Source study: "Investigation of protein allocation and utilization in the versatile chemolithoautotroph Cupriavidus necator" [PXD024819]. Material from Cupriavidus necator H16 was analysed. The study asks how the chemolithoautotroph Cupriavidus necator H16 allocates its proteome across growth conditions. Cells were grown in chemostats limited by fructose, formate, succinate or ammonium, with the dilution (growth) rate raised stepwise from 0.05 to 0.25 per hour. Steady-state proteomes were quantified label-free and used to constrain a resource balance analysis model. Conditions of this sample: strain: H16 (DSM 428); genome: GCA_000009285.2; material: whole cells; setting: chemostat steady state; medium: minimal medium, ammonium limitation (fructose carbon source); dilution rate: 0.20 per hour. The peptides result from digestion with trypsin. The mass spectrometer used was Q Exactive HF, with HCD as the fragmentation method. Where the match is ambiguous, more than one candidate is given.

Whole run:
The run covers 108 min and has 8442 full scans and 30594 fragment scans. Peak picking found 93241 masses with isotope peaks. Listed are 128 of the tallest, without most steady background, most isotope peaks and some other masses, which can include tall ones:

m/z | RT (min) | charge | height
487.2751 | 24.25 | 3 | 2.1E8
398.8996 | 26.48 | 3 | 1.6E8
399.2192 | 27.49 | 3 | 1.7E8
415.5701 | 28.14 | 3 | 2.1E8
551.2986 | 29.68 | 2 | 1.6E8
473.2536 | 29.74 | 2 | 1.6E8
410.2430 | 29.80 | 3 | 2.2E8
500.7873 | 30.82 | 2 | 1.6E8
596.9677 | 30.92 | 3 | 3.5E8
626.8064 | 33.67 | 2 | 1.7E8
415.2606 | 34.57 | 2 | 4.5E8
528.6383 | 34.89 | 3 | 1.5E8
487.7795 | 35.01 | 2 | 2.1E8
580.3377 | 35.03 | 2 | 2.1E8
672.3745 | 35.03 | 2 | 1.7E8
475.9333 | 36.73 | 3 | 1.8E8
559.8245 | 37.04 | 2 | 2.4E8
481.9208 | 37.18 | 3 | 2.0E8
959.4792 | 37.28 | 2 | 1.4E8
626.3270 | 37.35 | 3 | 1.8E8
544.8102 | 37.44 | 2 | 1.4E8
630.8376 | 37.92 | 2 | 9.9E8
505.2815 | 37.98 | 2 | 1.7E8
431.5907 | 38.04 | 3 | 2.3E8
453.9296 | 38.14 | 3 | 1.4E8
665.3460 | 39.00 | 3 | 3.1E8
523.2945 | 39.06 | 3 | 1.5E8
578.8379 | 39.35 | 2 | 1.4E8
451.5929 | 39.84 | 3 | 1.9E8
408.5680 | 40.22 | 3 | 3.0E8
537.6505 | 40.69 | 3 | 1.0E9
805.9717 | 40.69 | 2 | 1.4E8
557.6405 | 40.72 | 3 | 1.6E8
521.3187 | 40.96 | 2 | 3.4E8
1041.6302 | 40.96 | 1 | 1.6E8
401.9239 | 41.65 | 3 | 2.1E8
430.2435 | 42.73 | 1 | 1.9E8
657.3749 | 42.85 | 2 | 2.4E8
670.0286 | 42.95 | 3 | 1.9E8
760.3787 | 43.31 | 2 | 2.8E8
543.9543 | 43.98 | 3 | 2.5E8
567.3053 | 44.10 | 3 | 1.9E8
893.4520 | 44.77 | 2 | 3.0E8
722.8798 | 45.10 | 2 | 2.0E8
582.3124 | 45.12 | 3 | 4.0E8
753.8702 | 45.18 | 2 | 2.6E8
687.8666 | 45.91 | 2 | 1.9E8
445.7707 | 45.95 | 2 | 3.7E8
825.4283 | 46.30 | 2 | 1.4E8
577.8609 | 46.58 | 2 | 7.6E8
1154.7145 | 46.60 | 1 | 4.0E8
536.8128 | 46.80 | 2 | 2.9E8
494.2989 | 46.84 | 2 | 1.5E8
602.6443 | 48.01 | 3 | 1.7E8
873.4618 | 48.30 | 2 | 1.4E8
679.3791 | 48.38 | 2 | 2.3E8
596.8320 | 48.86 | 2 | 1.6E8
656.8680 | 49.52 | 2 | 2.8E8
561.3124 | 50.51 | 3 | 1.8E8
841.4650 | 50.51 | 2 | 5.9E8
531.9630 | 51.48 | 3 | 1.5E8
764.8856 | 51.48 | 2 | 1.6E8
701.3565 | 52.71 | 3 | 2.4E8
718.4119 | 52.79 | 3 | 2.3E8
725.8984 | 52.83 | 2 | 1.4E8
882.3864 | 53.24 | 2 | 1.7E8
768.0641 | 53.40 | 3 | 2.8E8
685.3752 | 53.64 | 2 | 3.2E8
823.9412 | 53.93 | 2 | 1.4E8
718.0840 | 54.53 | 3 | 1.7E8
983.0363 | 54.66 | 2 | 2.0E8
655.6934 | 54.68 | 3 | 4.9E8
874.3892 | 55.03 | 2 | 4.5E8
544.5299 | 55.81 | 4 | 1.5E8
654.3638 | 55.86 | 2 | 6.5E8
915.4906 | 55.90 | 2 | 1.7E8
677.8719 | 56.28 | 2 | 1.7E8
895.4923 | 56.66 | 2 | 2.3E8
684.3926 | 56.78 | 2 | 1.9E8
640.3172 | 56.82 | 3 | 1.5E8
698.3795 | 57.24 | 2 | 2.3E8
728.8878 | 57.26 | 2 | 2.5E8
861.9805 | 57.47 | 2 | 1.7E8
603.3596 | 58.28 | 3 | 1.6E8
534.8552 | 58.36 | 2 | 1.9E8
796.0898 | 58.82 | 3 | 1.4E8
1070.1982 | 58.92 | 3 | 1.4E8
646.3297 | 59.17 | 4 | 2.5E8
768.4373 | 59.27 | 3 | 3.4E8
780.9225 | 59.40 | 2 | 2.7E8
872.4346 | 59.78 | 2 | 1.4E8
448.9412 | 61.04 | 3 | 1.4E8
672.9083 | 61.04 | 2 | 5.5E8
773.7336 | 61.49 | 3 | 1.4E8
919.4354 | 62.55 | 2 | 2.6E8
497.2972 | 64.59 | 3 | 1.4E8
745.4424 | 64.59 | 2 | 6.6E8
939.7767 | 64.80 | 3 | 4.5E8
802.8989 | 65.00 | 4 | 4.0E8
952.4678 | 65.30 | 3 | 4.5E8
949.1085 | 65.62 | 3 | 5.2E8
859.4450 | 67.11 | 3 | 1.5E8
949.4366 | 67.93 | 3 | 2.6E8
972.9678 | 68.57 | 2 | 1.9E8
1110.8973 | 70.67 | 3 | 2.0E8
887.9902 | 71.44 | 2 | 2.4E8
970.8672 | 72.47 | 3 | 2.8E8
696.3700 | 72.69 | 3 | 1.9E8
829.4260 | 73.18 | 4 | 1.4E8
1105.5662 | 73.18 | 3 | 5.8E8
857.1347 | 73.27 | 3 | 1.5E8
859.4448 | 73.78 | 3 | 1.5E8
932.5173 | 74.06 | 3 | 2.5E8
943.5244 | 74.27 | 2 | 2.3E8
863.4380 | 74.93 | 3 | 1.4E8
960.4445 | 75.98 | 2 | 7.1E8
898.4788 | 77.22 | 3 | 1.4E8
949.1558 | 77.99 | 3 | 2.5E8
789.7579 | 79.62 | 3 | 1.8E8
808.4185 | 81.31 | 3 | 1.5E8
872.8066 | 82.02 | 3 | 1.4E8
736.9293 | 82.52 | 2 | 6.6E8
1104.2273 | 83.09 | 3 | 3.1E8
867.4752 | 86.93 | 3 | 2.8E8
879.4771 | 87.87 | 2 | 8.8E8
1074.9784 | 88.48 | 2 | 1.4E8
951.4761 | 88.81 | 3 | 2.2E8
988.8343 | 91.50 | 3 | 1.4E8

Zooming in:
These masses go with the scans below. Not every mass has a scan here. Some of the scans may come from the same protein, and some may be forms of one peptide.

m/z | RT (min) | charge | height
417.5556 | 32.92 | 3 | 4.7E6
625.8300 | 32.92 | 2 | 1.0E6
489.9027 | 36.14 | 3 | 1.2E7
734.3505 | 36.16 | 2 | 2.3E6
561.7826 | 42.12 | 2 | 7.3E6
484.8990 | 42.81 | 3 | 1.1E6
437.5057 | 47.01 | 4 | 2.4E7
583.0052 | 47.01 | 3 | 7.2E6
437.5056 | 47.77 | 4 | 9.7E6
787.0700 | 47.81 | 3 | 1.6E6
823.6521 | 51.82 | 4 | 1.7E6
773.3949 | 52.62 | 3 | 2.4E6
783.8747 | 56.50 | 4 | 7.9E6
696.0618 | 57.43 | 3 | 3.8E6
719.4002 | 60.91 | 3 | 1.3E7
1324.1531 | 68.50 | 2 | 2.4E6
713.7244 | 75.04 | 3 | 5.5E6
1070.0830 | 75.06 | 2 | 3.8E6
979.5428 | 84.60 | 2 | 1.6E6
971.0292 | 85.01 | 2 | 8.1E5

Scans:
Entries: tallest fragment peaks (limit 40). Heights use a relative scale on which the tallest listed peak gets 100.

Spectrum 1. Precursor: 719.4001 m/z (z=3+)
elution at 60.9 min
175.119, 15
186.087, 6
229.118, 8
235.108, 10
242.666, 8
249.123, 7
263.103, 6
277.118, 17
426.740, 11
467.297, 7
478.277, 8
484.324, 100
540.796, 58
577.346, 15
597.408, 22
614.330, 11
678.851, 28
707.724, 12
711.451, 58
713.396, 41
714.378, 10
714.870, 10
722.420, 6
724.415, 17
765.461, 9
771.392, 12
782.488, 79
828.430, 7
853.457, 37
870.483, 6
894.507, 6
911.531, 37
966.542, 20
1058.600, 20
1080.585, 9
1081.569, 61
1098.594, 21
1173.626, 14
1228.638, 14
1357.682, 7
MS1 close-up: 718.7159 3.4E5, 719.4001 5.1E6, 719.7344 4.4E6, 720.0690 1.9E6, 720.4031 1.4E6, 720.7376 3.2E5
Assignment: QPLRVFELDFEANLPIVR (confidence 99%)
Annotation:
175.119, 15 y1
186.087, 6 AN internal
229.118, 8 LD internal
235.108, 10 DF-CO internal
242.666, 8 y4++
249.123, 7 FE-CO internal
263.103, 6 DF internal
277.118, 17 FE internal
426.740, 11 b7-H2O++
467.297, 7 y4-NH3
478.277, 8 b4-NH3
484.324, 100 y4
540.796, 58 b9-H2O++
577.346, 15 b5-NH3
597.408, 22 y5
614.330, 11 b10-H2O++
678.851, 28 b11-H2O++
707.724, 12 unassigned
711.451, 58 y6
713.396, 41 precursor-H2O+++
714.378, 10 unassigned
714.870, 10 unassigned
722.420, 6 unassigned
724.415, 17 b6-NH3
765.461, 9 y7-NH3
771.392, 12 b13-H2O++
782.488, 79 y7
828.430, 7 b14-NH3++
853.457, 37 b7-NH3
870.483, 6 b7
894.507, 6 y8-NH3
911.531, 37 y8
966.542, 20 b8-NH3
1058.600, 20 y9
1080.585, 9 b9-H2O
1081.569, 61 b9-NH3
1098.594, 21 b9
1173.626, 14 y10
1228.638, 14 b10-NH3
1357.682, 7 b11-NH3

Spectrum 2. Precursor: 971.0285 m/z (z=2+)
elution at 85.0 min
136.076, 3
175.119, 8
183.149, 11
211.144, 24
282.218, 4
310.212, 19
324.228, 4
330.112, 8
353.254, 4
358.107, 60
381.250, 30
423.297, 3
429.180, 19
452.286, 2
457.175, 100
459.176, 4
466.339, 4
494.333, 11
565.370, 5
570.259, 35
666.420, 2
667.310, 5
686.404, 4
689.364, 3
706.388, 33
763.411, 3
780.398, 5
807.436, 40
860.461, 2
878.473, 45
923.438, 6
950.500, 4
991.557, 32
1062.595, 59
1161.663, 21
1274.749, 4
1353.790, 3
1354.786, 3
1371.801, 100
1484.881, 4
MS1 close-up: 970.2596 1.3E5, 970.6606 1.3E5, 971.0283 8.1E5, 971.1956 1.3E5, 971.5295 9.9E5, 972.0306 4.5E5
Assignment: C[Pyro-carbamidomethyl]DVVLPLVAIATPATYVR (confidence 70%); else other (confidence 30%)
Annotation:
136.076, 3 imm Y
175.119, 8 y1
183.149, 11 LP-CO internal
211.144, 24 LP internal
282.218, 4 unassigned
310.212, 19 VLP internal
324.228, 4 LPL internal
330.112, 8 a3
353.254, 4 unassigned
358.107, 60 b3
381.250, 30 PLVA internal
423.297, 3 VLPL internal
429.180, 19 a4
452.286, 2 unassigned
457.175, 100 b4
459.176, 4 unassigned
466.339, 4 unassigned
494.333, 11 PLVAI internal
565.370, 5 PLVAIA internal
570.259, 35 b5
666.420, 2 unassigned
667.310, 5 b6
686.404, 4 y13++
689.364, 3 y6-NH3
706.388, 33 y6
763.411, 3 unassigned
780.398, 5 b7
807.436, 40 y7
860.461, 2 y8-H2O
878.473, 45 y8
923.438, 6 unassigned
950.500, 4 b9
991.557, 32 y9
1062.595, 59 y10
1161.663, 21 y11
1274.749, 4 y12
1353.790, 3 y13-H2O
1354.786, 3 y13-H2O 13C
1371.801, 100 y13
1484.881, 4 y14

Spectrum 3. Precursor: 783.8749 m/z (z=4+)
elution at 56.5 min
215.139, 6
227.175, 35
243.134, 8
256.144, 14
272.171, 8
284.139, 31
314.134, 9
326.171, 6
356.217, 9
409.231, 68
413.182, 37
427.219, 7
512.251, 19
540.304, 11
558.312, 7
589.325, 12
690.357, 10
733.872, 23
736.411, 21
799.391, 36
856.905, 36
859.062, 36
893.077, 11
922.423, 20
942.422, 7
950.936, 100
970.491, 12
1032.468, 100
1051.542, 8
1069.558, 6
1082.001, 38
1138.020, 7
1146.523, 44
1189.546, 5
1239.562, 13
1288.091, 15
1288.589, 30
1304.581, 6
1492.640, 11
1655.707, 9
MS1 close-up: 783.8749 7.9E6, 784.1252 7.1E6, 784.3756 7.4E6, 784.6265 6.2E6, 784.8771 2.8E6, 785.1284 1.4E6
Assignment: ILETTPWEVYGMDMSSDRLGDLVDHPR (confidence 99%)
Annotation:
215.139, 6 LE-CO internal
227.175, 35 b2
243.134, 8 LE internal
256.144, 14 PW-CO internal
272.171, 8 y2
284.139, 31 PW internal
314.134, 9 unassigned
326.171, 6 unassigned
356.217, 9 b3
409.231, 68 y3
413.182, 37 PWE internal
427.219, 7 unassigned
512.251, 19 PWEV internal
540.304, 11 b5-H2O
558.312, 7 b5
589.325, 12 y10++
690.357, 10 y12++
733.872, 23 y13++
736.411, 21 y6
799.391, 36 y14++
856.905, 36 y15++
859.062, 36 y22+++
893.077, 11 unassigned
922.423, 20 y16++
942.422, 7 y17-NH3++
950.936, 100 y17++
970.491, 12 b8
1032.468, 100 y18++
1051.542, 8 b9-H2O
1069.558, 6 b9
1082.001, 38 y19++
1138.020, 7 y20-NH3++
1146.523, 44 y20++
1189.546, 5 unassigned
1239.562, 13 y21++
1288.091, 15 y22++
1288.589, 30 y22++ 13C
1304.581, 6 unassigned
1492.640, 11 unassigned
1655.707, 9 unassigned

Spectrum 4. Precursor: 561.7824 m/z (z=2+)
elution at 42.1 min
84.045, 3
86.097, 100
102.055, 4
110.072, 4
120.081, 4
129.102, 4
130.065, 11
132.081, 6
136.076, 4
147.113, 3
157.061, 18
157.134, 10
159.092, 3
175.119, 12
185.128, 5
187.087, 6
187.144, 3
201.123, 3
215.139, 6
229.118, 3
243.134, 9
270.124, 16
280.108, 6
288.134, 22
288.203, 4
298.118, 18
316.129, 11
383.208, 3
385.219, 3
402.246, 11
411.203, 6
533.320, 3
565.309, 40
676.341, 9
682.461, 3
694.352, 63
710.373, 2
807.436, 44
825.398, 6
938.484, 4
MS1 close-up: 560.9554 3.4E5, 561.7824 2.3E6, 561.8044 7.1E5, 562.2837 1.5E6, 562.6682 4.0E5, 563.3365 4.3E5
Assignment: EWIEYNIR (confidence 99%)
Annotation:
84.045, 3 imm E-H2O
86.097, 100 imm L/I
102.055, 4 a1
110.072, 4 unassigned
120.081, 4 unassigned
129.102, 4 unassigned
130.065, 11 unassigned
132.081, 6 unassigned
136.076, 4 imm Y
147.113, 3 unassigned
157.061, 18 unassigned
157.134, 10 unassigned
159.092, 3 imm W
175.119, 12 y1
185.128, 5 unassigned
187.087, 6 unassigned
187.144, 3 unassigned
201.123, 3 unassigned
215.139, 6 IE-CO internal
229.118, 3 unassigned
243.134, 9 IE internal
270.124, 16 unassigned
280.108, 6 unassigned
288.134, 22 a2
288.203, 4 y2
298.118, 18 b2-H2O
316.129, 11 b2
383.208, 3 unassigned
385.219, 3 y3-NH3
402.246, 11 y3
411.203, 6 b3-H2O
533.320, 3 unassigned
565.309, 40 y4
676.341, 9 y5-H2O
682.461, 3 unassigned
694.352, 63 y5
710.373, 2 unassigned
807.436, 44 y6
825.398, 6 unassigned
938.484, 4 unassigned

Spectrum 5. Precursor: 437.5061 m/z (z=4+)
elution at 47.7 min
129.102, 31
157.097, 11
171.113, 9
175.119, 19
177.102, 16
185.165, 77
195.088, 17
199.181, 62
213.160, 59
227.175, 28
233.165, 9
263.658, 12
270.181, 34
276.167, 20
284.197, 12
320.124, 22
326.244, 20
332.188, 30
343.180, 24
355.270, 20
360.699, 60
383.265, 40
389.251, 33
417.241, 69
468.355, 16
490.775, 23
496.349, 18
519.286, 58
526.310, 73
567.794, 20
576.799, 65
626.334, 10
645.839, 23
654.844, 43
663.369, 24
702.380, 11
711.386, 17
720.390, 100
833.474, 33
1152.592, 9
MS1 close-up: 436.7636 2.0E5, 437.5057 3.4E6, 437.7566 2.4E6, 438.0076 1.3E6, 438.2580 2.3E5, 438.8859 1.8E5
Assignment: VLILGVN[Deamidated]GFIGHHLTR (confidence 99%)
Annotation:
129.102, 31 GV-CO internal
157.097, 11 GV internal
171.113, 9 LG internal
175.119, 19 y1
177.102, 16 unassigned
185.165, 77 a2
195.088, 17 GH internal
199.181, 62 LI-CO internal
213.160, 59 b2
227.175, 28 LI internal
233.165, 9 unassigned
263.658, 12 y4++
270.181, 34 LGV internal
276.167, 20 y2
284.197, 12 ILG internal
320.124, 22 N[Deamidated]GF internal
326.244, 20 b3
332.188, 30 y5++
343.180, 24 unassigned
355.270, 20 unassigned
360.699, 60 y6++
383.265, 40 ILGV internal
389.251, 33 y3
417.241, 69 y7++
468.355, 16 a5
490.775, 23 y8++
496.349, 18 b5
519.286, 58 y9++
526.310, 73 y4
567.794, 20 y10-H2O++
576.799, 65 y10++
626.334, 10 y11++
645.839, 23 y12-H2O++
654.844, 43 y12++
663.369, 24 y5
702.380, 11 y6-H2O
711.386, 17 y13++
720.390, 100 y6
833.474, 33 y7
1152.592, 9 y10

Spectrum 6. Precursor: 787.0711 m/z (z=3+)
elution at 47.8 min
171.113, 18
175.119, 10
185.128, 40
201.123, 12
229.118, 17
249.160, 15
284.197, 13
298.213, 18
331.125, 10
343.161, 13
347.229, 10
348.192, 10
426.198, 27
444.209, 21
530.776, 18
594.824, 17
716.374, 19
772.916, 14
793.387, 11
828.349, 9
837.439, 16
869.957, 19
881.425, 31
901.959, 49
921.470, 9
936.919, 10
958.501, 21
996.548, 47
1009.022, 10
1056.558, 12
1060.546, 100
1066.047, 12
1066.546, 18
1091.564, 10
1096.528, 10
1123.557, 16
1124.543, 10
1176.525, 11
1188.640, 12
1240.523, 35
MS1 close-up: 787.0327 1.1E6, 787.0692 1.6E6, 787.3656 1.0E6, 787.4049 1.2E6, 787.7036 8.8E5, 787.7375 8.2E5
Assignment: IDNTIEELGWKPGISM[Oxidation]EAALR (confidence 99%)
Annotation:
171.113, 18 LG internal
175.119, 10 y1
185.128, 40 AL internal
201.123, 12 a2
229.118, 17 b2
249.160, 15 unassigned
284.197, 13 unassigned
298.213, 18 unassigned
331.125, 10 DNT internal
343.161, 13 b3
347.229, 10 unassigned
348.192, 10 unassigned
426.198, 27 b4-H2O
444.209, 21 b4
530.776, 18 y10++
594.824, 17 y11++
716.374, 19 y13++
772.916, 14 y14++
793.387, 11 y7
828.349, 9 unassigned
837.439, 16 y15++
869.957, 19 y16-CH4SO++
881.425, 31 unassigned
901.959, 49 y16++
921.470, 9 unassigned
936.919, 10 unassigned
958.501, 21 y17++
996.548, 47 y10-CH4SO
1009.022, 10 y18++
1056.558, 12 unassigned
1060.546, 100 y10
1066.047, 12 y19++
1066.546, 18 y19++ 13C
1091.564, 10 y20-CH4SO++
1096.528, 10 unassigned
1123.557, 16 y20++
1124.543, 10 unassigned
1176.525, 11 unassigned
1188.640, 12 y11
1240.523, 35 unassigned

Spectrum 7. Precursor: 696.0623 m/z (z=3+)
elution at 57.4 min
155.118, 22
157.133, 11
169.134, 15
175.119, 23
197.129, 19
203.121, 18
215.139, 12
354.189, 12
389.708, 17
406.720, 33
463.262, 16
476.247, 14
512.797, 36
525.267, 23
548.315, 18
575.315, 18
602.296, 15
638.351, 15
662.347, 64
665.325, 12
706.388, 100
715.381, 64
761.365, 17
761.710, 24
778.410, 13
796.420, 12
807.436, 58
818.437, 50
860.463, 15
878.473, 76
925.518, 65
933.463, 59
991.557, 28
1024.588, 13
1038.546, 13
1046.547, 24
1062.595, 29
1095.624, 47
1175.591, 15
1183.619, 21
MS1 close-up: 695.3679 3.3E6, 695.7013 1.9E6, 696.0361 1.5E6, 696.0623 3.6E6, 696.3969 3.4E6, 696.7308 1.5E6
Assignment: KC[Carbamidomethyl]DVVLPLVAIATPATYVR (confidence 99%)
Annotation:
155.118, 22 unassigned
157.133, 11 unassigned
169.134, 15 unassigned
175.119, 23 y1
197.129, 19 unassigned
203.121, 18 unassigned
215.139, 12 unassigned
354.189, 12 unassigned
389.708, 17 unassigned
406.720, 33 b7++
463.262, 16 b8++
476.247, 14 unassigned
512.797, 36 b9++
525.267, 23 unassigned
548.315, 18 b10++
575.315, 18 unassigned
602.296, 15 b5
638.351, 15 unassigned
662.347, 64 unassigned
665.325, 12 unassigned
706.388, 100 y6
715.381, 64 b6
761.365, 17 unassigned
761.710, 24 unassigned
778.410, 13 unassigned
796.420, 12 unassigned
807.436, 58 y7
818.437, 50 unassigned
860.463, 15 y8-H2O
878.473, 76 y8
925.518, 65 b8
933.463, 59 unassigned
991.557, 28 y9
1024.588, 13 b9
1038.546, 13 unassigned
1046.547, 24 unassigned
1062.595, 29 y10
1095.624, 47 b10
1175.591, 15 unassigned
1183.619, 21 unassigned

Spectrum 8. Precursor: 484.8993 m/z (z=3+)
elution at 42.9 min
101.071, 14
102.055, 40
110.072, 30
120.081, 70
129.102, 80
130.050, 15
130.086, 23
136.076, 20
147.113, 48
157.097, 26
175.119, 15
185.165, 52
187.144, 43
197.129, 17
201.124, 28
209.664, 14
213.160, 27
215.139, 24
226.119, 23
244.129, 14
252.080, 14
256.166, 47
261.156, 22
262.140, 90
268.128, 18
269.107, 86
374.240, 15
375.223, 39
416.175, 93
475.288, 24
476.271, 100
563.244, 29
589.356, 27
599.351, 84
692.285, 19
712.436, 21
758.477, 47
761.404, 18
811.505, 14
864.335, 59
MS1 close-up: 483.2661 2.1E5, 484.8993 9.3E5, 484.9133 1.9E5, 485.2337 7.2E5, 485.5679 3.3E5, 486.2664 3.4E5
Assignment: MHFFEGDITIN[Deamidated]K (confidence 95%)
Annotation:
101.071, 14 unassigned
102.055, 40 imm E
110.072, 30 imm H
120.081, 70 imm F
129.102, 80 y1-H2O
130.050, 15 unassigned
130.086, 23 y1-NH3
136.076, 20 unassigned
147.113, 48 y1
157.097, 26 unassigned
175.119, 15 unassigned
185.165, 52 unassigned
187.144, 43 IT-CO internal
197.129, 17 IT-H2O internal
201.124, 28 unassigned
209.664, 14 unassigned
213.160, 27 unassigned
215.139, 24 IT internal
226.119, 23 unassigned
244.129, 14 y2-H2O
252.080, 14 unassigned
256.166, 47 unassigned
261.156, 22 unassigned
262.140, 90 y2
268.128, 18 unassigned
269.107, 86 b2
374.240, 15 unassigned
375.223, 39 y3
416.175, 93 b3
475.288, 24 unassigned
476.271, 100 y4
563.244, 29 b4
589.356, 27 y5
599.351, 84 unassigned
692.285, 19 b5
712.436, 21 unassigned
758.477, 47 unassigned
761.404, 18 y7
811.505, 14 unassigned
864.335, 59 b7

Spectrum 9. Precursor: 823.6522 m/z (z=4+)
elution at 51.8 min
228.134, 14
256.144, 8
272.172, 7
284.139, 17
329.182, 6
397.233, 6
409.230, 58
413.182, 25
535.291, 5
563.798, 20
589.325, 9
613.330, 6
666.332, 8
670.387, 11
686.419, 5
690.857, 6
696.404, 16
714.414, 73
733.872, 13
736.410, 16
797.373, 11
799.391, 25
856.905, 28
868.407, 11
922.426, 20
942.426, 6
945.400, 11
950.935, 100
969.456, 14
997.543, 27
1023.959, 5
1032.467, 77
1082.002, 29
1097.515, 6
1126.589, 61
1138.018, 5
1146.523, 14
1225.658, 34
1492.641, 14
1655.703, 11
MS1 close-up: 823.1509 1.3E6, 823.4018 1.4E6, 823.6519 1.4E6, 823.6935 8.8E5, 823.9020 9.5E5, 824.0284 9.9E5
Assignment: RILETTPWEVYGMDMSSDRLGDLVDHPR selected as M+3 (confidence 99%)
Annotation:
228.134, 14 unassigned
256.144, 8 PW-CO internal
272.172, 7 y2
284.139, 17 PW internal
329.182, 6 unassigned
397.233, 6 b7-H2O++
409.230, 58 y3
413.182, 25 PWE internal
535.291, 5 unassigned
563.798, 20 b9++
589.325, 9 y10++
613.330, 6 b10++
666.332, 8 unassigned
670.387, 11 unassigned
686.419, 5 a6
690.857, 6 unassigned
696.404, 16 b6-H2O
714.414, 73 b6
733.872, 13 y13++
736.410, 16 y6
797.373, 11 unassigned
799.391, 25 y14++
856.905, 28 y15++
868.407, 11 unassigned
922.426, 20 y16++
942.426, 6 y17-NH3++
945.400, 11 unassigned
950.935, 100 y17++
969.456, 14 unassigned
997.543, 27 b8
1023.959, 5 y18-NH3++
1032.467, 77 y18++
1082.002, 29 y19++
1097.515, 6 unassigned
1126.589, 61 b9
1138.018, 5 y20-NH3++
1146.523, 14 y20++
1225.658, 34 b10
1492.641, 14 unassigned
1655.703, 11 unassigned

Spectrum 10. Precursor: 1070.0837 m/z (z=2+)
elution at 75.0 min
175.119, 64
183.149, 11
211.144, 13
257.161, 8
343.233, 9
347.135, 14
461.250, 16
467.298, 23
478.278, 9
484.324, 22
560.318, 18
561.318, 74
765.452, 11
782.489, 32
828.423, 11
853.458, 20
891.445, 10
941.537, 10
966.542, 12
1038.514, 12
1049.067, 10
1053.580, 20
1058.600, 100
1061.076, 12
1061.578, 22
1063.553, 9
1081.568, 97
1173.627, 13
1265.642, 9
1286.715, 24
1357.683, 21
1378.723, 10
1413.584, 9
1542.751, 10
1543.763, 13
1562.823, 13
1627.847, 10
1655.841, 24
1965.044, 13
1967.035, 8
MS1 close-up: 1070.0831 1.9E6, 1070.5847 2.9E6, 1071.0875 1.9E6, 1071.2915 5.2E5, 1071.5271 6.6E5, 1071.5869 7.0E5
Compared with scan 1, the neutral mass is about 17.03 Da lighter. The peaks in common include that scan's y1, y4, y7, y9 and y10. Shifted by that mass: scan 1's b7 to 853.458, b9 to 1081.568.
Assignment: [Gln->pyro-Glu]-QPLRVFELDFEANLPIVR (confidence 99%)
Annotation:
175.119, 64 y1
183.149, 11 PL-CO internal
211.144, 13 PL internal
257.161, 8 y2-NH3
343.233, 9 unassigned
347.135, 14 unassigned
461.250, 16 b4-NH3
467.298, 23 y4-NH3
478.278, 9 b4
484.324, 22 y4
560.318, 18 b5-NH3
561.318, 74 unassigned
765.452, 11 unassigned
782.489, 32 y7
828.423, 11 b14++
853.458, 20 b7
891.445, 10 unassigned
941.537, 10 unassigned
966.542, 12 b8
1038.514, 12 unassigned
1049.067, 10 unassigned
1053.580, 20 a9
1058.600, 100 y9
1061.076, 12 precursor-H2O++
1061.578, 22 precursor-NH3++
1063.553, 9 b9-H2O
1081.568, 97 b9
1173.627, 13 y10
1265.642, 9 unassigned
1286.715, 24 y11
1357.683, 21 b11
1378.723, 10 unassigned
1413.584, 9 unassigned
1542.751, 10 b13
1543.763, 13 b13 13C
1562.823, 13 y13
1627.847, 10 a14
1655.841, 24 b14
1965.044, 13 b17
1967.035, 8 unassigned

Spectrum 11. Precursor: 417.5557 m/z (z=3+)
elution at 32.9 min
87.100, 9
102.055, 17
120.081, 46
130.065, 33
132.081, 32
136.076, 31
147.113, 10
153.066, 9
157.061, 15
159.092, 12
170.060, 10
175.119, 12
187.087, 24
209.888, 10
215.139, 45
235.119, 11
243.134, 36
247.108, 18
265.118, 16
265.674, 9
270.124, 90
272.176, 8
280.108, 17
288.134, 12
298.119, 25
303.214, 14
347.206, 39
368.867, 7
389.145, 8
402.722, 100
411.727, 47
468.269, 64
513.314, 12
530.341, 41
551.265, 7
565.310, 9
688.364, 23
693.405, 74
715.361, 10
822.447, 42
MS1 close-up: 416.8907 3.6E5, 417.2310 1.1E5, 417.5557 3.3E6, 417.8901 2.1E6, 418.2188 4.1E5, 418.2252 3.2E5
Compared with scan 4, the neutral mass is about 128.10 Da heavier. Moved by the same mass: that scan's y1 to 303.214 (y2 here), y3 to 530.341 (y4 here), y4 to 693.405 (y5 here), y5 to 822.447 (y6 here).
Assignment: EWIEYNIRK (confidence 99%)
Annotation:
87.100, 9 unassigned
102.055, 17 a1
120.081, 46 unassigned
130.065, 33 unassigned
132.081, 32 unassigned
136.076, 31 imm Y
147.113, 10 y1
153.066, 9 unassigned
157.061, 15 unassigned
159.092, 12 imm W
170.060, 10 unassigned
175.119, 12 unassigned
187.087, 24 unassigned
209.888, 10 unassigned
215.139, 45 IE-CO internal
235.119, 11 unassigned
243.134, 36 IE internal
247.108, 18 unassigned
265.118, 16 unassigned
265.674, 9 y4++
270.124, 90 unassigned
272.176, 8 unassigned
280.108, 17 unassigned
288.134, 12 a2
298.119, 25 b2-H2O
303.214, 14 y2
347.206, 39 y5++
368.867, 7 unassigned
389.145, 8 unassigned
402.722, 100 y6-H2O++
411.727, 47 y6++
468.269, 64 y7++
513.314, 12 y4-NH3
530.341, 41 y4
551.265, 7 unassigned
565.310, 9 unassigned
688.364, 23 unassigned
693.405, 74 y5
715.361, 10 unassigned
822.447, 42 y6

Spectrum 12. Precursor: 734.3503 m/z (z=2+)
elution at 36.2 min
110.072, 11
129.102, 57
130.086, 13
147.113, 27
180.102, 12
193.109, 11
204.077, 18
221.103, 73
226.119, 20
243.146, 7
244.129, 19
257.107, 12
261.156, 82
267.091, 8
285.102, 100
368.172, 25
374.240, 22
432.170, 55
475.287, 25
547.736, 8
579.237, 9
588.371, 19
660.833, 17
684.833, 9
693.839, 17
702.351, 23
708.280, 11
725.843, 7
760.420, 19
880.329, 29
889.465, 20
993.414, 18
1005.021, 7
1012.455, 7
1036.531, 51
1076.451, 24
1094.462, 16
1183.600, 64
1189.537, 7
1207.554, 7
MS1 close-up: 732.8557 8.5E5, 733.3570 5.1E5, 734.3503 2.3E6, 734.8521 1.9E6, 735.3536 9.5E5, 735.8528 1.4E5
Assignment: M[Oxidation]HFFEGDITINK (confidence 99%)
Annotation:
110.072, 11 imm H
129.102, 57 y1-H2O
130.086, 13 y1-NH3
147.113, 27 y1
180.102, 12 unassigned
193.109, 11 unassigned
204.077, 18 unassigned
221.103, 73 b2-CH4SO
226.119, 20 unassigned
243.146, 7 y2-H2O
244.129, 19 y2-NH3
257.107, 12 a2
261.156, 82 y2
267.091, 8 b2-H2O
285.102, 100 b2
368.172, 25 b3-CH4SO
374.240, 22 y3
432.170, 55 b3
475.287, 25 y4
547.736, 8 b9++
579.237, 9 b4
588.371, 19 y5
660.833, 17 y11++
684.833, 9 unassigned
693.839, 17 unassigned
702.351, 23 precursor-CH4SO++
708.280, 11 b5
725.843, 7 precursor-NH3++
760.420, 19 y7
880.329, 29 b7
889.465, 20 y8
993.414, 18 b8
1005.021, 7 unassigned
1012.455, 7 unassigned
1036.531, 51 y9
1076.451, 24 b9-H2O
1094.462, 16 b9
1183.600, 64 y10
1189.537, 7 b10-H2O
1207.554, 7 b10

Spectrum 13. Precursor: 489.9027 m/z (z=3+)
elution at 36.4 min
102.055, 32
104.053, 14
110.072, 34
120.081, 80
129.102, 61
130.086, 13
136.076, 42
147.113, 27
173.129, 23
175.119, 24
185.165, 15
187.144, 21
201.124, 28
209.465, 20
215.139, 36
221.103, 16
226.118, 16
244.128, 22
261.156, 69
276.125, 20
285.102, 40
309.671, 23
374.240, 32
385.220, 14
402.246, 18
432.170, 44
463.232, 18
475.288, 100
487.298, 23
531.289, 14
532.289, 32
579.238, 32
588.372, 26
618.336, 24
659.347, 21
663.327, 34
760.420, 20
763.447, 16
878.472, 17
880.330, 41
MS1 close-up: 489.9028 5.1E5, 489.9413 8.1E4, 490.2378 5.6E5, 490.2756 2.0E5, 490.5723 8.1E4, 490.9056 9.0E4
Same neutral mass as scan 12, in a different charge state and at about the same time. Shared peaks include that scan's b4, b7, y1, y2, y3, y4, y5 and y7.
Assignment: M[Oxidation]HFFEGDITINK (confidence 99%)
Annotation:
102.055, 32 imm E
104.053, 14 imm M
110.072, 34 imm H
120.081, 80 imm F
129.102, 61 y1-H2O
130.086, 13 y1-NH3
136.076, 42 unassigned
147.113, 27 y1
173.129, 23 unassigned
175.119, 24 unassigned
185.165, 15 unassigned
187.144, 21 IT-CO internal
201.124, 28 unassigned
209.465, 20 unassigned
215.139, 36 IT internal
221.103, 16 b2-CH4SO
226.118, 16 unassigned
244.128, 22 y2-NH3
261.156, 69 y2
276.125, 20 unassigned
285.102, 40 b2
309.671, 23 unassigned
374.240, 32 y3
385.220, 14 unassigned
402.246, 18 unassigned
432.170, 44 b3
463.232, 18 unassigned
475.288, 100 y4
487.298, 23 unassigned
531.289, 14 unassigned
532.289, 32 unassigned
579.238, 32 b4
588.372, 26 y5
618.336, 24 unassigned
659.347, 21 unassigned
663.327, 34 unassigned
760.420, 20 y7
763.447, 16 unassigned
878.472, 17 unassigned
880.330, 41 b7

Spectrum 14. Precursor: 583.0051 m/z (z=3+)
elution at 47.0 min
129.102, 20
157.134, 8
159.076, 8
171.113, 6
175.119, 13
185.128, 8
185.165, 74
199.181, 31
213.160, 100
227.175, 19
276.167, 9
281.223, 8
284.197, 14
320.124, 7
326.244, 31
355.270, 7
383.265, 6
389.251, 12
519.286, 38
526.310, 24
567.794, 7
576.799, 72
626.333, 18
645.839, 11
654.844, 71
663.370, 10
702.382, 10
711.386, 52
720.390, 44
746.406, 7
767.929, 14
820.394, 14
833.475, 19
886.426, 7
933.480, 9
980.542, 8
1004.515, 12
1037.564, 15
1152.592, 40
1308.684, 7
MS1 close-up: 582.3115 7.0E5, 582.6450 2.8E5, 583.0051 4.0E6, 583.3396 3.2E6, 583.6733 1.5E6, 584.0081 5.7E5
Same neutral mass as scan 5, in a different charge state. Shared peaks include that scan's y6, y7, y9++, y10, y10++, y11++, y12++ and y13++.
Assignment: VLILGVN[Deamidated]GFIGHHLTR (confidence 99%)
Annotation:
129.102, 20 unassigned
157.134, 8 unassigned
159.076, 8 unassigned
171.113, 6 LG internal
175.119, 13 y1
185.128, 8 unassigned
185.165, 74 a2
199.181, 31 LI-CO internal
213.160, 100 b2
227.175, 19 LI internal
276.167, 9 y2
281.223, 8 unassigned
284.197, 14 ILG internal
320.124, 7 N[Deamidated]GF internal
326.244, 31 b3
355.270, 7 unassigned
383.265, 6 ILGV internal
389.251, 12 y3
519.286, 38 y9++
526.310, 24 y4
567.794, 7 y10-H2O++
576.799, 72 y10++
626.333, 18 y11++
645.839, 11 y12-H2O++
654.844, 71 y12++
663.370, 10 y5
702.382, 10 y6-H2O
711.386, 52 y13++
720.390, 44 y6
746.406, 7 unassigned
767.929, 14 y14++
820.394, 14 unassigned
833.475, 19 y7
886.426, 7 unassigned
933.480, 9 unassigned
980.542, 8 y8
1004.515, 12 unassigned
1037.564, 15 y9
1152.592, 40 y10
1308.684, 7 y12

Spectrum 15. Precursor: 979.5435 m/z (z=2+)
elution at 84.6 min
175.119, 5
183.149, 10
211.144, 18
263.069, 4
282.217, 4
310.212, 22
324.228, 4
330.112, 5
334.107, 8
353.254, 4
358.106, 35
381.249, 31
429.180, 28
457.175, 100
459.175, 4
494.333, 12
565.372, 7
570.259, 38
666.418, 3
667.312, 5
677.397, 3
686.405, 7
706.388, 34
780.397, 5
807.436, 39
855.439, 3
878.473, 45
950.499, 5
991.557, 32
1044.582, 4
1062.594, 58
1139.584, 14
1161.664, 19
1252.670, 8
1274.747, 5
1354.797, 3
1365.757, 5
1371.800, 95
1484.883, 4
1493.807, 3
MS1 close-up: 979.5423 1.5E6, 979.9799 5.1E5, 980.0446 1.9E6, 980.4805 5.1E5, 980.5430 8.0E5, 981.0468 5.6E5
Relative to scan 7, this peptide measures about 128.09 Da lighter. The peaks in common include that scan's y1, y6, y7, y8, y9 and y10.
Assignment: C[Carbamidomethyl]DVVLPLVAIATPATYVR (confidence 99%)
Annotation:
175.119, 5 y1
183.149, 10 LP-CO internal
211.144, 18 LP internal
263.069, 4 unassigned
282.217, 4 unassigned
310.212, 22 VLP internal
324.228, 4 LPL internal
330.112, 5 unassigned
334.107, 8 unassigned
353.254, 4 unassigned
358.106, 35 unassigned
381.249, 31 PLVA internal
429.180, 28 unassigned
457.175, 100 unassigned
459.175, 4 unassigned
494.333, 12 PLVAI internal
565.372, 7 PLVAIA internal
570.259, 38 unassigned
666.418, 3 unassigned
667.312, 5 unassigned
677.397, 3 y13-H2O++
686.405, 7 y13++
706.388, 34 y6
780.397, 5 unassigned
807.436, 39 y7
855.439, 3 unassigned
878.473, 45 y8
950.499, 5 unassigned
991.557, 32 y9
1044.582, 4 y10-H2O
1062.594, 58 y10
1139.584, 14 unassigned
1161.664, 19 y11
1252.670, 8 unassigned
1274.747, 5 y12
1354.797, 3 unassigned
1365.757, 5 unassigned
1371.800, 95 y13
1484.883, 4 y14
1493.807, 3 unassigned
Probably mixed in: DMAM[Oxidation]QLLGNLFEYALGR/2 at m/z 979.48, with y7 855.439, y10 1139.584, y11 1252.670, y12 1365.757, y13 1493.807

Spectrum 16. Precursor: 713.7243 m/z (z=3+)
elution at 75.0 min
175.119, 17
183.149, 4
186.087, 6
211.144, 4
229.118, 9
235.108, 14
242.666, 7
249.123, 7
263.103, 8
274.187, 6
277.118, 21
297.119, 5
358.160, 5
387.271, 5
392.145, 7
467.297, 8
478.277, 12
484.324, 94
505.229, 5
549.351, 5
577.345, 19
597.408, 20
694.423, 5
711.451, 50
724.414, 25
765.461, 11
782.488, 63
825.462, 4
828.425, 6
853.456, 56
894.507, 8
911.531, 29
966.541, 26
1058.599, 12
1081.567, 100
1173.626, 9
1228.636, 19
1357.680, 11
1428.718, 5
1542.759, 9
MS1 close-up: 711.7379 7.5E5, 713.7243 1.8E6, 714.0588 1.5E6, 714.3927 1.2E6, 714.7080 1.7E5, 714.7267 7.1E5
Same neutral mass as scan 10, at another charge and at about the same time. Shared peaks include scan 10's b11, b13, b14++, y1, y4, y7, y9 and y10.
Assignment: [Gln->pyro-Glu]-QPLRVFELDFEANLPIVR (confidence 99%)
Annotation:
175.119, 17 y1
183.149, 4 PL-CO internal
186.087, 6 AN internal
211.144, 4 PL internal
229.118, 9 LD internal
235.108, 14 DF-CO internal
242.666, 7 y4++
249.123, 7 FE-CO internal
263.103, 8 DF internal
274.187, 6 y2
277.118, 21 FE internal
297.119, 5 unassigned
358.160, 5 ELD internal
387.271, 5 y3
392.145, 7 DFE internal
467.297, 8 y4-NH3
478.277, 12 b4
484.324, 94 y4
505.229, 5 FELD internal
549.351, 5 a5
577.345, 19 b5
597.408, 20 y5
694.423, 5 y6-NH3
711.451, 50 y6
724.414, 25 b6
765.461, 11 y7-NH3
782.488, 63 y7
825.462, 4 a7
828.425, 6 b14++
853.456, 56 b7
894.507, 8 y8-NH3
911.531, 29 y8
966.541, 26 b8
1058.599, 12 y9
1081.567, 100 b9
1173.626, 9 y10
1228.636, 19 b10
1357.680, 11 b11
1428.718, 5 b12
1542.759, 9 b13

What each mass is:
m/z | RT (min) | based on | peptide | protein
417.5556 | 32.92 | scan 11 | EWIEYNIRK | Bifunctional UDP-4-keto-pentose/UDP-xylose synthase (Q0KBR1)
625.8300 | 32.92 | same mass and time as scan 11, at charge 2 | EWIEYNIRK | Bifunctional UDP-4-keto-pentose/UDP-xylose synthase (Q0KBR1)
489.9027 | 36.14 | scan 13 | M[Oxidation]HFFEGDITINK | Bifunctional UDP-4-keto-pentose/UDP-xylose synthase (Q0KBR1)
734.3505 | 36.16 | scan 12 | M[Oxidation]HFFEGDITINK | Bifunctional UDP-4-keto-pentose/UDP-xylose synthase (Q0KBR1)
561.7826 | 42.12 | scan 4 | EWIEYNIR | Bifunctional UDP-4-keto-pentose/UDP-xylose synthase (Q0KBR1)
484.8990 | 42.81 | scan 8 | MHFFEGDITIN[Deamidated]K | Bifunctional UDP-4-keto-pentose/UDP-xylose synthase (Q0KBR1)
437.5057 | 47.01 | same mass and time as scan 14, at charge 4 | VLILGVN[Deamidated]GFIGHHLTR | Bifunctional UDP-4-keto-pentose/UDP-xylose synthase (Q0KBR1)
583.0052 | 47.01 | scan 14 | VLILGVN[Deamidated]GFIGHHLTR | Bifunctional UDP-4-keto-pentose/UDP-xylose synthase (Q0KBR1)
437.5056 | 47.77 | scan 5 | VLILGVN[Deamidated]GFIGHHLTR | Bifunctional UDP-4-keto-pentose/UDP-xylose synthase (Q0KBR1)
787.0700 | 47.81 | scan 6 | IDNTIEELGWKPGISM[Oxidation]EAALR | a variant or close relative of Bifunctional UDP-4-keto-pentose/UDP-xylose synthase (Q0KBR1)
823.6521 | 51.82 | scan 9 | RILETTPWEVYGMDMSSDRLGDLVDHPR selected as M+3 | Bifunctional UDP-4-keto-pentose/UDP-xylose synthase (Q0KBR1)
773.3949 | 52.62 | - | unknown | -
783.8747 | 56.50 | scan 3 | ILETTPWEVYGMDMSSDRLGDLVDHPR | Bifunctional UDP-4-keto-pentose/UDP-xylose synthase (Q0KBR1)
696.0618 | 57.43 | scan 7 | KC[Carbamidomethyl]DVVLPLVAIATPATYVR | Bifunctional UDP-4-keto-pentose/UDP-xylose synthase (Q0KBR1)
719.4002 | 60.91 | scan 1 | QPLRVFELDFEANLPIVR | Bifunctional UDP-4-keto-pentose/UDP-xylose synthase (Q0KBR1)
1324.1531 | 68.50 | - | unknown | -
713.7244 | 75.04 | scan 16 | [Gln->pyro-Glu]-QPLRVFELDFEANLPIVR | Bifunctional UDP-4-keto-pentose/UDP-xylose synthase (Q0KBR1)
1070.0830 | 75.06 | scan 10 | [Gln->pyro-Glu]-QPLRVFELDFEANLPIVR | Bifunctional UDP-4-keto-pentose/UDP-xylose synthase (Q0KBR1)
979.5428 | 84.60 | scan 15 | C[Carbamidomethyl]DVVLPLVAIATPATYVR | Bifunctional UDP-4-keto-pentose/UDP-xylose synthase (Q0KBR1)
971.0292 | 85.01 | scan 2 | C[Pyro-carbamidomethyl]DVVLPLVAIATPATYVR (uncertain) | Bifunctional UDP-4-keto-pentose/UDP-xylose synthase (Q0KBR1), if the peptide is right

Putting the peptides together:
- Scans 1, 3, 4, 5, 6, 7, 8, 9, 10, 11, 12, 13, 14, 15 and 16: 10 peptides of Bifunctional UDP-4-keto-pentose/UDP-xylose synthase (H16_A1425, Q0KBR1) or of its close relatives. Scan 2 may belong here too.